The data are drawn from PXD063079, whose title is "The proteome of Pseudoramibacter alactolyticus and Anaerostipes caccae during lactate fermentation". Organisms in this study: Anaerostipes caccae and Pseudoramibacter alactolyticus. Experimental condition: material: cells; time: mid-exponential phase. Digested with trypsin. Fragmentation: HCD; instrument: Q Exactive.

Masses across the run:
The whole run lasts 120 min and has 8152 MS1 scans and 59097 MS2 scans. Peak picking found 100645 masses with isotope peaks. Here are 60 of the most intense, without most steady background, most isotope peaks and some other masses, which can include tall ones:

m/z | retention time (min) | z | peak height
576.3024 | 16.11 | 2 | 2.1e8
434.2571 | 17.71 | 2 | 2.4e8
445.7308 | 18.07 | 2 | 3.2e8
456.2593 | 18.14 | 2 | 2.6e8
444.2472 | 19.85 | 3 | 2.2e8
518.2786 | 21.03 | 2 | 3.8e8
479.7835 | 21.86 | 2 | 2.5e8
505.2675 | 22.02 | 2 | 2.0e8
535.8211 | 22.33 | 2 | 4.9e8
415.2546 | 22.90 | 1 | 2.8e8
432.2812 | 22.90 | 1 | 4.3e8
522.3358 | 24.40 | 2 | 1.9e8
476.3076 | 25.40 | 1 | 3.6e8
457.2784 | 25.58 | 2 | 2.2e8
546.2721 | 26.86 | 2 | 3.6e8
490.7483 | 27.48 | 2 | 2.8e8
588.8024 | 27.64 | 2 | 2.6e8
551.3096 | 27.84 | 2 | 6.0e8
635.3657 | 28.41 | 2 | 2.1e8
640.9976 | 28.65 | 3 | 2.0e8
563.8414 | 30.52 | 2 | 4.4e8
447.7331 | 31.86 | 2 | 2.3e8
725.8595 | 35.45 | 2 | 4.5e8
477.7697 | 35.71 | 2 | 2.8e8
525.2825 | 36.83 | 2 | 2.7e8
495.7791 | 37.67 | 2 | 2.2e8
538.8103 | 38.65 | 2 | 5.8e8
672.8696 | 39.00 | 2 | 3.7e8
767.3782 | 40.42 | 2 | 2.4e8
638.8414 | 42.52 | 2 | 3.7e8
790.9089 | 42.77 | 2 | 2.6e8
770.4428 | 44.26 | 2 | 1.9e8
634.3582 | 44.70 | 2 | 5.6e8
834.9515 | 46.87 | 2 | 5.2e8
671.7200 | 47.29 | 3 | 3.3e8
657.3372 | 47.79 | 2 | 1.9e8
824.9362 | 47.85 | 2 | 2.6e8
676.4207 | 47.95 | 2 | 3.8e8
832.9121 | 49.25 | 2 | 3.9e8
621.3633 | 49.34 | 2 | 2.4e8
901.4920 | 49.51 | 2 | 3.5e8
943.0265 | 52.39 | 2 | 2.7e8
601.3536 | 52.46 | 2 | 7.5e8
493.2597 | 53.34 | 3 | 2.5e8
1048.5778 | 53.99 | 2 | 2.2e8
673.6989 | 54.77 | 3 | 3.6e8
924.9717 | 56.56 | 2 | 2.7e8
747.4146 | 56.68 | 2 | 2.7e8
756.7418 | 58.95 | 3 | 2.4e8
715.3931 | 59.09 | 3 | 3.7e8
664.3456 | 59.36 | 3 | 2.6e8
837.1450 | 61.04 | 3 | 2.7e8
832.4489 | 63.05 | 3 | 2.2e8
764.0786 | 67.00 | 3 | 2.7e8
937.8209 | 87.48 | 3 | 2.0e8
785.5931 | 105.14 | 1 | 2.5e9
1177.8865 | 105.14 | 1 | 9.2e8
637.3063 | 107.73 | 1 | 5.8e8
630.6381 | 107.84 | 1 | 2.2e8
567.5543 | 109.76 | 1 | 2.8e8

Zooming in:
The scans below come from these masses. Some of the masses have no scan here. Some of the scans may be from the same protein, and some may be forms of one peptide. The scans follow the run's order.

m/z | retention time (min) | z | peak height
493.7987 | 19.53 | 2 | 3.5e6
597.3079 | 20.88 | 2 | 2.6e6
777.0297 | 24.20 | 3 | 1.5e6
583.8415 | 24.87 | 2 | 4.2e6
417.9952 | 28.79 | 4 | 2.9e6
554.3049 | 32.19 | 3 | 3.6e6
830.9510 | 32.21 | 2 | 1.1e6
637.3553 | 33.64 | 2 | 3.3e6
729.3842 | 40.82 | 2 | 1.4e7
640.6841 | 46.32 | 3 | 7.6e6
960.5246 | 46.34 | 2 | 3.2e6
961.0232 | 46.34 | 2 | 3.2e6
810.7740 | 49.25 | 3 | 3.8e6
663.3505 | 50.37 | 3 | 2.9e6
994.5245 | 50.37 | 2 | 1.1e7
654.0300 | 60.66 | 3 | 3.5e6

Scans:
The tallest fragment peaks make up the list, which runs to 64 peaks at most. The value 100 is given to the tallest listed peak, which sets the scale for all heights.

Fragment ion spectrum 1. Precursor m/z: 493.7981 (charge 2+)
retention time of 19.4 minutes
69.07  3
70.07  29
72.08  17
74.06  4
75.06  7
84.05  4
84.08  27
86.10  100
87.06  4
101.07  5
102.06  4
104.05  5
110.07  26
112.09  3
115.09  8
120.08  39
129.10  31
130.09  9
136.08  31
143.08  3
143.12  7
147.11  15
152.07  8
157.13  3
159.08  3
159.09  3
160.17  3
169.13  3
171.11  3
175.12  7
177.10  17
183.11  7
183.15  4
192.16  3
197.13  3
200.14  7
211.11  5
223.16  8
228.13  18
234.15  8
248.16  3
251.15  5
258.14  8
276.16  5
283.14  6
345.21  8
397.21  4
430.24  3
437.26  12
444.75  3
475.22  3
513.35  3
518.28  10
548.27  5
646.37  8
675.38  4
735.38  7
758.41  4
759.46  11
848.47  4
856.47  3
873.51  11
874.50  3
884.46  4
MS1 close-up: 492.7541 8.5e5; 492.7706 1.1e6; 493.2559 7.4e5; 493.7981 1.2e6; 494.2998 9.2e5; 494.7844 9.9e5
Assigned peaks: {"84.05": "Imm-E-H2O", "84.08": "Imm-K-NH3", "86.10": "Imm-L/I", "87.06": "Imm-N", "102.06": "Imm-E", "129.10": "y(1)-H2O", "130.09": "y(1)-NH3", "147.11": "y(1)", "200.14": "a(2)", "211.11": "b(2)-NH3", "228.13": "b(2)", "258.14": "y(2)-H2O", "276.16": "y(2)", "437.26": "y(7)^2", "518.28": "y(4)", "646.37": "y(5)", "759.46": "y(6)", "873.51": "y(7)"}
Proposed sequence: INLKLEEK, firm, 99%
Source protein: Polyribonucleotide nucleotidyltransferase (pnp, B0M9S4, Anaerostipes caccae)

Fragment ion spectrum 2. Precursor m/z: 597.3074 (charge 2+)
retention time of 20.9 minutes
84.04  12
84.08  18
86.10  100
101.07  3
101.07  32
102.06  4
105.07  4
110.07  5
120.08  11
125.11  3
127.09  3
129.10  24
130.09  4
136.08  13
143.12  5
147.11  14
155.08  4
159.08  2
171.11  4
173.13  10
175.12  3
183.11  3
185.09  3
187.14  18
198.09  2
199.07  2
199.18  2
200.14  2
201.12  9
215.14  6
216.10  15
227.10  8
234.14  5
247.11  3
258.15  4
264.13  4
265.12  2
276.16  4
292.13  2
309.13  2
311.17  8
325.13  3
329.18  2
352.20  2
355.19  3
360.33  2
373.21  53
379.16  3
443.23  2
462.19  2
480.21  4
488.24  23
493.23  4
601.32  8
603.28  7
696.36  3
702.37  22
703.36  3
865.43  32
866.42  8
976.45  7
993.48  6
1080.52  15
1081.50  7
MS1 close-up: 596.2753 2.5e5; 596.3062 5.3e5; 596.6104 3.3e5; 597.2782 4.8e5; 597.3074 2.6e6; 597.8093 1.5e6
Assigned peaks: {"84.04": "Imm-E-H2O", "84.08": "Imm-K-NH3", "86.10": "Imm-L/I", "101.07": "Imm-Q", "102.06": "Imm-E", "129.10": "y(1)-H2O", "130.09": "y(1)-NH3", "136.08": "Imm-Y", "147.11": "y(1)", "173.13": "a(2)", "183.11": "b(2)-H2O", "187.14": "TI-CO internal", "198.09": "SQ-H2O internal", "201.12": "b(2)", "215.14": "TI internal", "216.10": "SQ internal", "227.10": "PE internal", "247.11": "YT-H2O internal", "258.15": "y(2)-H2O", "264.13": "QY-CO internal", "265.12": "YT internal", "276.16": "y(2)", "292.13": "QY internal", "311.17": "b(3)-H2O", "329.18": "b(3)", "355.19": "y(3)-H2O", "373.21": "y(3)", "379.16": "SQY internal", "480.21": "SQYT internal", "488.24": "y(4)", "493.23": "YTID internal", "601.32": "y(5)", "702.37": "y(6)", "865.43": "y(7)", "976.45": "y(8)-NH3", "993.48": "y(8)", "1080.52": "y(9)"}
Proposed sequence: ISQYTIDPEK, firm, 99%
Source protein: Polyribonucleotide nucleotidyltransferase (pnp, B0M9S4, Anaerostipes caccae)

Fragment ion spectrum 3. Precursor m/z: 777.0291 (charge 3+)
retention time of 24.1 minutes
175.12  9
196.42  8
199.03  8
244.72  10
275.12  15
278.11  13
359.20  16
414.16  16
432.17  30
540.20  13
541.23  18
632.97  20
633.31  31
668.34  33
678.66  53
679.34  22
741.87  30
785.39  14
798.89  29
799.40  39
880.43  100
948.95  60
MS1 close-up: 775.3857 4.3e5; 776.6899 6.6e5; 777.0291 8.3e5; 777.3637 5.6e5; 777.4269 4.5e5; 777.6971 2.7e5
Assigned peaks: {"175.12": "y(1)", "275.12": "HH internal", "278.11": "YN internal", "359.20": "y(3)", "414.16": "b(3)-H2O", "432.17": "b(3)", "632.97": "y(16)^3", "633.31": "y(16)^3 isotope", "668.34": "y(12)^2", "678.66": "y(17)^3", "741.87": "y(13)^2", "785.39": "y(7)-NH3", "798.89": "y(14)^2", "799.40": "y(14)^2 isotope", "880.43": "y(15)^2", "948.95": "y(16)^2"}
Proposed sequence: YMHHYNFPSYSVGETRPSR picked at isotope +1, good, 90%
Source protein: Polyribonucleotide nucleotidyltransferase (pnp, B0M9S4, Anaerostipes caccae)

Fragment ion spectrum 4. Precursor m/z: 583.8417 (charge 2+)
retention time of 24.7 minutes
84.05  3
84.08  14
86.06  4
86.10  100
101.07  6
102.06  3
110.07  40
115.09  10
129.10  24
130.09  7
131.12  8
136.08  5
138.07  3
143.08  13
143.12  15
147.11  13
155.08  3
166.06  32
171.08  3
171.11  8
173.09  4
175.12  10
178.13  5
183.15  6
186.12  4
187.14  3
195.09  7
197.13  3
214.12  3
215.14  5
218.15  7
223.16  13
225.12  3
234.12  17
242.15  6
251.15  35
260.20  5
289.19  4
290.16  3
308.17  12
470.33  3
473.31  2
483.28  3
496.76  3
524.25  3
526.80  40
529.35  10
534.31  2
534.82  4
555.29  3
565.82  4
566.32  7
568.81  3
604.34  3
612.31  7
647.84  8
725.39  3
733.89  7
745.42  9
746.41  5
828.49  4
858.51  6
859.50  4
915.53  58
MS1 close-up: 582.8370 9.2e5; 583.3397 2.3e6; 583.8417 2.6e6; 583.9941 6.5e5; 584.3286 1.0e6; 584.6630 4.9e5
Assigned peaks: {"84.05": "Imm-Q-NH3", "86.10": "Imm-L/I", "101.07": "Imm-Q", "110.07": "Imm-H", "143.12": "GL-CO internal", "171.11": "GL internal", "175.12": "y(1)", "187.14": "LT-CO internal", "195.09": "HG internal", "197.13": "LT-H2O internal", "215.14": "LT internal", "223.16": "a(2)", "242.15": "QI internal", "251.15": "b(2)", "290.16": "b(3)-H2O", "308.17": "b(3)", "526.80": "y(9)^2", "529.35": "y(4)", "745.42": "y(6)", "858.51": "y(7)", "915.53": "y(8)"}
Proposed sequence: IHGLTDQIIR picked at isotope +1, firm, 99%
Source protein: Polyribonucleotide nucleotidyltransferase (pnp, B0M9S4, Anaerostipes caccae)

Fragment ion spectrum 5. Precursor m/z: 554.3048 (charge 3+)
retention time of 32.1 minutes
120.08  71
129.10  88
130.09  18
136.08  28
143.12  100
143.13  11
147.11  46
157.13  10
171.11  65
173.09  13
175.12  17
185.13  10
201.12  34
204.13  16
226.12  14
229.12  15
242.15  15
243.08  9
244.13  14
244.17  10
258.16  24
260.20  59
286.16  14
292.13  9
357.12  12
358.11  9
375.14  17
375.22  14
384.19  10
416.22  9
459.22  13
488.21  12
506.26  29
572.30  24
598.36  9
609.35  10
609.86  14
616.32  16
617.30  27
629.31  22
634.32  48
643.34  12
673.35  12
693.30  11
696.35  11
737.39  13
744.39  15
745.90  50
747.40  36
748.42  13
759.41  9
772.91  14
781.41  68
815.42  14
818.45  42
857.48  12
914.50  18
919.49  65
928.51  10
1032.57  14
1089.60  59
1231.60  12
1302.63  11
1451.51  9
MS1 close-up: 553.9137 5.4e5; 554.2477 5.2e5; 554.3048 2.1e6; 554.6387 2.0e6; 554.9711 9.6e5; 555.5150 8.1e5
Assigned peaks: {"129.10": "y(1)-H2O", "130.09": "y(1)-NH3", "143.12": "a(2)", "147.11": "y(1)", "157.13": "AI-CO internal", "171.11": "b(2)", "173.09": "TA internal", "185.13": "AI internal", "201.12": "DI-CO internal", "229.12": "DI internal", "242.15": "IQ internal", "244.13": "DK internal", "260.20": "y(2)", "375.22": "y(3)", "488.21": "IQMD internal", "506.26": "y(4)", "572.30": "b(6)", "609.35": "y(11)^2", "609.86": "y(11)^2 isotope", "616.32": "y(5)-H2O", "617.30": "y(5)-NH3", "634.32": "y(5)", "745.90": "y(14)^2", "747.40": "y(6)", "772.91": "y(15)-NH3^2", "781.41": "y(15)^2", "818.45": "y(7)", "914.50": "b(10)", "919.49": "y(8)", "1032.57": "y(9)", "1089.60": "y(10)"}
Proposed sequence: VAGTDKGITAIQMDIK, firm, 99%
Source protein: Polyribonucleotide nucleotidyltransferase (pnp, B0M9S4, Anaerostipes caccae)

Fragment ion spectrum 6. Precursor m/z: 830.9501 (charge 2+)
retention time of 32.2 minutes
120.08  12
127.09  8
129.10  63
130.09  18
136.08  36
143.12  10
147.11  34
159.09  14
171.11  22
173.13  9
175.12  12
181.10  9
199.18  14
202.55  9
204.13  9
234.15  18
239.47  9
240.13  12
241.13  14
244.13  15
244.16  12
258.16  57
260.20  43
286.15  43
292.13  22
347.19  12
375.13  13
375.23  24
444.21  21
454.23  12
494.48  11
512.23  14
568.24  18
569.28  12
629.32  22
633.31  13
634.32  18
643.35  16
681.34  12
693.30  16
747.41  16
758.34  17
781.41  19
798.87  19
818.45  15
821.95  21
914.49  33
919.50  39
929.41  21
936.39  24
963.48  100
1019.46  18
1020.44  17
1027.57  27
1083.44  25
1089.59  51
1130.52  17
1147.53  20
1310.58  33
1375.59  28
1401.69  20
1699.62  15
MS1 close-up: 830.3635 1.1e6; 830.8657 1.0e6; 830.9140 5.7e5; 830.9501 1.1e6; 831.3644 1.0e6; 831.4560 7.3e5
Same neutral mass as scan 5, at another charge and at about the same time. Recurring here: that scan's y(2), y(3), y(5), y(6), y(7), y(8), y(10) and y(15)^2.
Assigned peaks: {"129.10": "y(1)-H2O", "130.09": "y(1)-NH3", "143.12": "a(2)", "147.11": "y(1)", "171.11": "b(2)", "260.20": "y(2)", "375.13": "QMD internal", "375.23": "y(3)", "444.21": "b(5)", "629.32": "b(7)", "634.32": "y(5)", "747.41": "y(6)", "781.41": "y(15)^2", "818.45": "y(7)", "821.95": "precursor-H2O^2", "914.49": "b(10)", "919.50": "y(8)", "1027.57": "b(11)", "1089.59": "y(10)", "1401.69": "b(14)"}
Proposed sequence: VAGTDKGITAIQMDIK, firm, 99%
Source protein: Polyribonucleotide nucleotidyltransferase (pnp, B0M9S4, Anaerostipes caccae)

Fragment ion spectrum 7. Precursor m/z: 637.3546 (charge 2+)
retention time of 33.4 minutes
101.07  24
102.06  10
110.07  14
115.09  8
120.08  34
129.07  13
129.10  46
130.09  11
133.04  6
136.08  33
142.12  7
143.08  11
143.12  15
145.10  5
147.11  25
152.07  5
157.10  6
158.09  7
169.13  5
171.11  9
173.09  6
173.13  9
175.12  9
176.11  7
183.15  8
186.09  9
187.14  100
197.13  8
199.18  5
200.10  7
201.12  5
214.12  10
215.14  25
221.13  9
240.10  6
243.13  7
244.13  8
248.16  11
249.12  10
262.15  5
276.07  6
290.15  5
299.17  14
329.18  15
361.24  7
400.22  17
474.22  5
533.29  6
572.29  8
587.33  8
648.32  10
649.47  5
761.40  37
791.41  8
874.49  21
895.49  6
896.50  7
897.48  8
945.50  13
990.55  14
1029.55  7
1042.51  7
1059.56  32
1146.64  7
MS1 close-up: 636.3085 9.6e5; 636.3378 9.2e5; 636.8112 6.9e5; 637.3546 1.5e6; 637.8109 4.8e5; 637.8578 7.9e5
Assigned peaks: {"102.06": "Imm-E", "129.10": "y(1)-H2O", "130.09": "y(1)-NH3", "147.11": "y(1)", "187.14": "a(2)", "197.13": "b(2)-H2O", "215.14": "b(2)", "299.17": "INA internal", "329.18": "b(3)", "400.22": "b(4)", "533.29": "y(5)", "648.32": "y(6)", "761.40": "y(7)", "874.49": "y(8)", "1059.56": "y(10)"}
Proposed sequence: TINAIIDETGVK, firm, 99%
Source protein: Polyribonucleotide nucleotidyltransferase (pnp, B0M9S4, Anaerostipes caccae)

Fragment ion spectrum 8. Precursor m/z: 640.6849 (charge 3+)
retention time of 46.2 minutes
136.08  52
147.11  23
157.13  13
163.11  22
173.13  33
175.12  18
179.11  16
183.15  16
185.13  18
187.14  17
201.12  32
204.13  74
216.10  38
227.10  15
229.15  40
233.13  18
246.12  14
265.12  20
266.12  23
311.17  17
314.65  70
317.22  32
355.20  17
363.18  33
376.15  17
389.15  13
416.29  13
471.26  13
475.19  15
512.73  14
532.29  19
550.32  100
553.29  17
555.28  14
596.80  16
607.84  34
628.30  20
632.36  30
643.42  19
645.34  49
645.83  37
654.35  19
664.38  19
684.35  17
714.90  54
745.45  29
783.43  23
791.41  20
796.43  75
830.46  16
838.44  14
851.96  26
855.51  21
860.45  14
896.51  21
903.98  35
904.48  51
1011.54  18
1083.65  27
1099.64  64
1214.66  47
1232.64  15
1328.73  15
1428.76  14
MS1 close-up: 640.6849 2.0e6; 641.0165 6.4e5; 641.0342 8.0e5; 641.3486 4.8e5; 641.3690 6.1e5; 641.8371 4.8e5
Relative to scan 2, this peptide measures about 726.43 Da heavier. Recurring here: scan 2's b(2) and y(1). Moved by the same mass: that scan's y(3) to 1099.64 (y(10) here), y(4) to 1214.66 (y(11) here).
Assigned peaks: {"136.08": "Imm-Y", "147.11": "y(1)", "173.13": "a(2)", "201.12": "b(2)", "204.13": "y(2)", "216.10": "SQ internal", "227.10": "PE internal", "265.12": "YT internal", "311.17": "b(3)-H2O", "317.22": "y(3)", "355.20": "PEK internal", "416.29": "y(4)", "550.32": "y(10)^2", "607.84": "y(11)^2", "632.36": "y(6)", "664.38": "y(12)^2", "684.35": "PEKISE internal", "714.90": "y(13)^2", "745.45": "y(7)", "796.43": "y(14)^2", "851.96": "y(15)-NH3^2", "860.45": "y(15)^2", "903.98": "y(16)^2", "904.48": "y(16)^2 isotope", "1099.64": "y(10)", "1214.66": "y(11)"}
Proposed sequence: ISQYTIDPEKISEVIGK, firm, 99%
Source protein: Polyribonucleotide nucleotidyltransferase (pnp, B0M9S4, Anaerostipes caccae)

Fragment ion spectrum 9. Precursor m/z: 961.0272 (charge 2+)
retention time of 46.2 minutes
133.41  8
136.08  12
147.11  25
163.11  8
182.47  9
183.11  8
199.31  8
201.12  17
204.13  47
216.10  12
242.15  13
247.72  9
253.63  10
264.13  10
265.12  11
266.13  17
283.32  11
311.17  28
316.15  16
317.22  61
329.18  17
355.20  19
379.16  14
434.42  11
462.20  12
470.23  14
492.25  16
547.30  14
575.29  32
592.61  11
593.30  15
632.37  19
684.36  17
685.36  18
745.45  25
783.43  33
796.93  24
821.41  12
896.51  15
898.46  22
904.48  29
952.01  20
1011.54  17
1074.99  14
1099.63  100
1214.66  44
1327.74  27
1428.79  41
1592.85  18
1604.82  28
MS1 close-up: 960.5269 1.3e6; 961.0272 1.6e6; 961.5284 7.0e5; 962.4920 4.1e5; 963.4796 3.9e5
Assigned peaks: {"136.08": "Imm-Y", "147.11": "y(1)", "183.11": "b(2)-H2O", "201.12": "b(2)", "204.13": "y(2)", "216.10": "SQ internal", "265.12": "YT internal", "311.17": "b(3)-H2O", "316.15": "SEV internal", "317.22": "y(3)", "329.18": "b(3)", "355.20": "PEK internal", "379.16": "SQY internal", "470.23": "DPEK internal", "492.25": "b(4)", "575.29": "b(5)-H2O", "593.30": "b(5)", "632.37": "y(6)", "684.36": "PEKISE internal", "685.36": "PEKISE internal isotope", "745.45": "y(7)", "821.41": "b(7)", "952.01": "precursor-NH3^2", "1099.63": "y(10)", "1214.66": "y(11)", "1327.74": "y(12)", "1428.79": "y(13)"}
Proposed sequence: ISQYTIDPEKISEVIGK picked at isotope +1, firm, 99%
Source protein: Polyribonucleotide nucleotidyltransferase (pnp, B0M9S4, Anaerostipes caccae)

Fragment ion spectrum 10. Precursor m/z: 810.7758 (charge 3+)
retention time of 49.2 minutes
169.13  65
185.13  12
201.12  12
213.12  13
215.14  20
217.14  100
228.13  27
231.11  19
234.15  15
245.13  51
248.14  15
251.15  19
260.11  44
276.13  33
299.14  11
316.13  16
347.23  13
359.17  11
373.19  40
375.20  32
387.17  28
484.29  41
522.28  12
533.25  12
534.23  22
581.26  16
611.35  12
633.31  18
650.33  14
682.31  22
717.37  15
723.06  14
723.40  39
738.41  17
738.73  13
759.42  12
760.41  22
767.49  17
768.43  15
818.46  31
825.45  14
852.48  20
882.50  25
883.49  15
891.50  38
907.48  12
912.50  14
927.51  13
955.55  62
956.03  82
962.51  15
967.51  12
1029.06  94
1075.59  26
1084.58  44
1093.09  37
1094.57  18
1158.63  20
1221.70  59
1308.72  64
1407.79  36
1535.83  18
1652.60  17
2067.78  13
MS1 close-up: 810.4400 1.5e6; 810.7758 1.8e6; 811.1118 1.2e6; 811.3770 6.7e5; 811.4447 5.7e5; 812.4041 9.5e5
Assigned peaks: {"201.12": "IS internal", "217.14": "a(2)", "228.13": "VQ internal", "234.15": "y(2)", "245.13": "b(2)", "248.14": "QF-CO internal", "251.15": "IH internal", "260.11": "MQ internal", "276.13": "QF internal", "347.23": "y(3)", "373.19": "b(3)", "375.20": "FVQ internal", "484.29": "y(4)", "611.35": "y(11)^2", "759.42": "y(14)-H2O^2", "767.49": "y(7)", "768.43": "y(14)^2", "882.50": "y(8)", "891.50": "y(16)^2", "1029.06": "y(19)^2", "1084.58": "y(20)-NH3^2", "1093.09": "y(20)^2", "1221.70": "y(11)", "1308.72": "y(12)", "1407.79": "y(13)", "1535.83": "y(14)"}
Proposed sequence: IMQFGAFVQVSPNKDGLIHISK picked at isotope +1, firm, 99%
Source protein: Polyribonucleotide nucleotidyltransferase (pnp, B0M9S4, Anaerostipes caccae)

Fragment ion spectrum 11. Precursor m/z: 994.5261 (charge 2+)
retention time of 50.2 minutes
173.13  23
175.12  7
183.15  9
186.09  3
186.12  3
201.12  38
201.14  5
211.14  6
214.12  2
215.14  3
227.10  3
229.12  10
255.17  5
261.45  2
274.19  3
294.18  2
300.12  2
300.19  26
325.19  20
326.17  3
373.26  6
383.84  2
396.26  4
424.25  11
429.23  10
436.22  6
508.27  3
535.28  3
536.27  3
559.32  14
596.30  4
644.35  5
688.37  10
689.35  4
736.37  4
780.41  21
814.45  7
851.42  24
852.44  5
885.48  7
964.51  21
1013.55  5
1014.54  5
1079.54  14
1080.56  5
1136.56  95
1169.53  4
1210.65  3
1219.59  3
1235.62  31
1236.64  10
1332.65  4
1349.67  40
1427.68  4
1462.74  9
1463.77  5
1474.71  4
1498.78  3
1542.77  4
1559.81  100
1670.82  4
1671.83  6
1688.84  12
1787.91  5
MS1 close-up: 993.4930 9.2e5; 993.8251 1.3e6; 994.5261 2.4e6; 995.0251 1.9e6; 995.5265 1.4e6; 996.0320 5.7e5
Assigned peaks: {"173.13": "a(2)", "175.12": "y(1)", "183.15": "PL-CO internal", "186.12": "NV-CO internal", "201.12": "b(2)", "211.14": "PL internal", "214.12": "NV internal", "227.10": "EP internal", "229.12": "VE internal", "274.19": "y(2)", "300.19": "b(3)", "325.19": "PLN internal", "326.17": "VEP internal", "373.26": "y(3)", "424.25": "PLNV internal", "429.23": "b(4)", "559.32": "y(5)", "688.37": "y(6)", "780.41": "y(14)^2", "851.42": "y(7)", "964.51": "y(8)", "1079.54": "y(9)", "1136.56": "y(10)", "1235.62": "y(11)", "1332.65": "y(12)-NH3", "1349.67": "y(12)", "1462.74": "y(13)", "1542.77": "y(14)-NH3", "1559.81": "y(14)", "1671.83": "y(15)-NH3", "1688.84": "y(15)", "1787.91": "y(16)"}
Proposed sequence: SIVEPLNVGDIYEGEVVR, firm, 99%
Source protein: Polyribonucleotide nucleotidyltransferase (pnp, B0M9S4, Anaerostipes caccae)

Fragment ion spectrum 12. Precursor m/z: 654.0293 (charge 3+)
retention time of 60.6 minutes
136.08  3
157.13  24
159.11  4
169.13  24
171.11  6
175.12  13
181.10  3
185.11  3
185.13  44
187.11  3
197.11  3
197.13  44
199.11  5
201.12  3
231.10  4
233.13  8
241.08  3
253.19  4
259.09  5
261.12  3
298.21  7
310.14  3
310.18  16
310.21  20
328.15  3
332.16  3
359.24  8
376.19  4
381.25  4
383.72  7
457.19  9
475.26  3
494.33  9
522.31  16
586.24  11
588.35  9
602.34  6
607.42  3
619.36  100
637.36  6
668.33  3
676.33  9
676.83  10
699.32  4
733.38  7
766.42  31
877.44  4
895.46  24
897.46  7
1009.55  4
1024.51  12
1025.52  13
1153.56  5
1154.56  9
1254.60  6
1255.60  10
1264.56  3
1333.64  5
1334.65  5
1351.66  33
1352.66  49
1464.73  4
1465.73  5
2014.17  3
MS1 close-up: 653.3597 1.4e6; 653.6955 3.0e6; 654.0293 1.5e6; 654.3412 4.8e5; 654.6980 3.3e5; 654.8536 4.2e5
Assigned peaks: {"136.08": "Imm-Y", "157.13": "a(2)", "169.13": "PV-CO internal", "171.11": "PT-CO internal", "175.12": "y(1)", "181.10": "PT-H2O internal", "185.13": "b(2)", "197.13": "PV internal", "199.11": "PT internal", "231.10": "TE internal", "233.13": "PY-CO internal", "241.08": "EE-H2O internal", "259.09": "EE internal", "261.12": "PY internal", "298.21": "b(3)", "310.18": "y(5)^2", "310.21": "IPV internal", "328.15": "PTE internal", "332.16": "PYA internal", "359.24": "y(3)", "383.72": "y(6)^2", "457.19": "PTEE internal", "494.33": "b(5)", "522.31": "y(4)", "586.24": "PTEEE internal", "602.34": "y(5)-NH3", "607.42": "b(6)", "619.36": "y(5)", "637.36": "PVLPTE internal", "676.33": "y(11)^2", "676.83": "y(11)^2 isotope", "766.42": "y(6)", "895.46": "y(7)", "1024.51": "y(8)", "1025.52": "y(8) isotope", "1153.56": "y(9)", "1154.56": "y(9) isotope", "1254.60": "y(10)", "1255.60": "y(10) isotope", "1333.64": "y(11)-H2O", "1334.65": "y(11)-NH3", "1351.66": "y(11)", "1352.66": "y(11) isotope", "1464.73": "y(12)", "1465.73": "y(12) isotope"}
Proposed sequence: ALIPVLPTEEEFPYAIR picked at isotope +2, firm, 99%
Source protein: Polyribonucleotide nucleotidyltransferase (pnp, B0M9S4, Anaerostipes caccae)

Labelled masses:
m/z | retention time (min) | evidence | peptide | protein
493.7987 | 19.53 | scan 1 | INLKLEEK | pnp
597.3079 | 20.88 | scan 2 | ISQYTIDPEK | pnp
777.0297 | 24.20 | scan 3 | YMHHYNFPSYSVGETRPSR picked at isotope +1 | pnp
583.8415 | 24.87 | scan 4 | IHGLTDQIIR picked at isotope +1 | pnp
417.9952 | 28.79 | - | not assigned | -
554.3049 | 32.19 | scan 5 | VAGTDKGITAIQMDIK | pnp
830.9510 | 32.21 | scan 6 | VAGTDKGITAIQMDIK | pnp
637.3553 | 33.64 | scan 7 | TINAIIDETGVK | pnp
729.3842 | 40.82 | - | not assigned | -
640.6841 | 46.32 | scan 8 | ISQYTIDPEKISEVIGK | pnp
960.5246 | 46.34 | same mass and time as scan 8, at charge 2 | ISQYTIDPEKISEVIGK | pnp
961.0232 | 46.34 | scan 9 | ISQYTIDPEKISEVIGK picked at isotope +1 | pnp
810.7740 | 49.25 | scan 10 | IMQFGAFVQVSPNKDGLIHISK picked at isotope +1 | pnp
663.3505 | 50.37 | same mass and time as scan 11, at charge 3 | SIVEPLNVGDIYEGEVVR | pnp
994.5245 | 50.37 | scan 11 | SIVEPLNVGDIYEGEVVR | pnp
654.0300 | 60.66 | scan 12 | ALIPVLPTEEEFPYAIR picked at isotope +2 | pnp

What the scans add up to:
- Scans 1, 2, 3, 4, 5, 6, 7, 8, 9, 10, 11 and 12: 10 peptides of Polyribonucleotide nucleotidyltransferase (pnp, B0M9S4, Anaerostipes caccae). These scans cover residues 392-410, 426-442, 513-538, 574-590, 594-605, 633-672 and 704-711 of its 713 residues.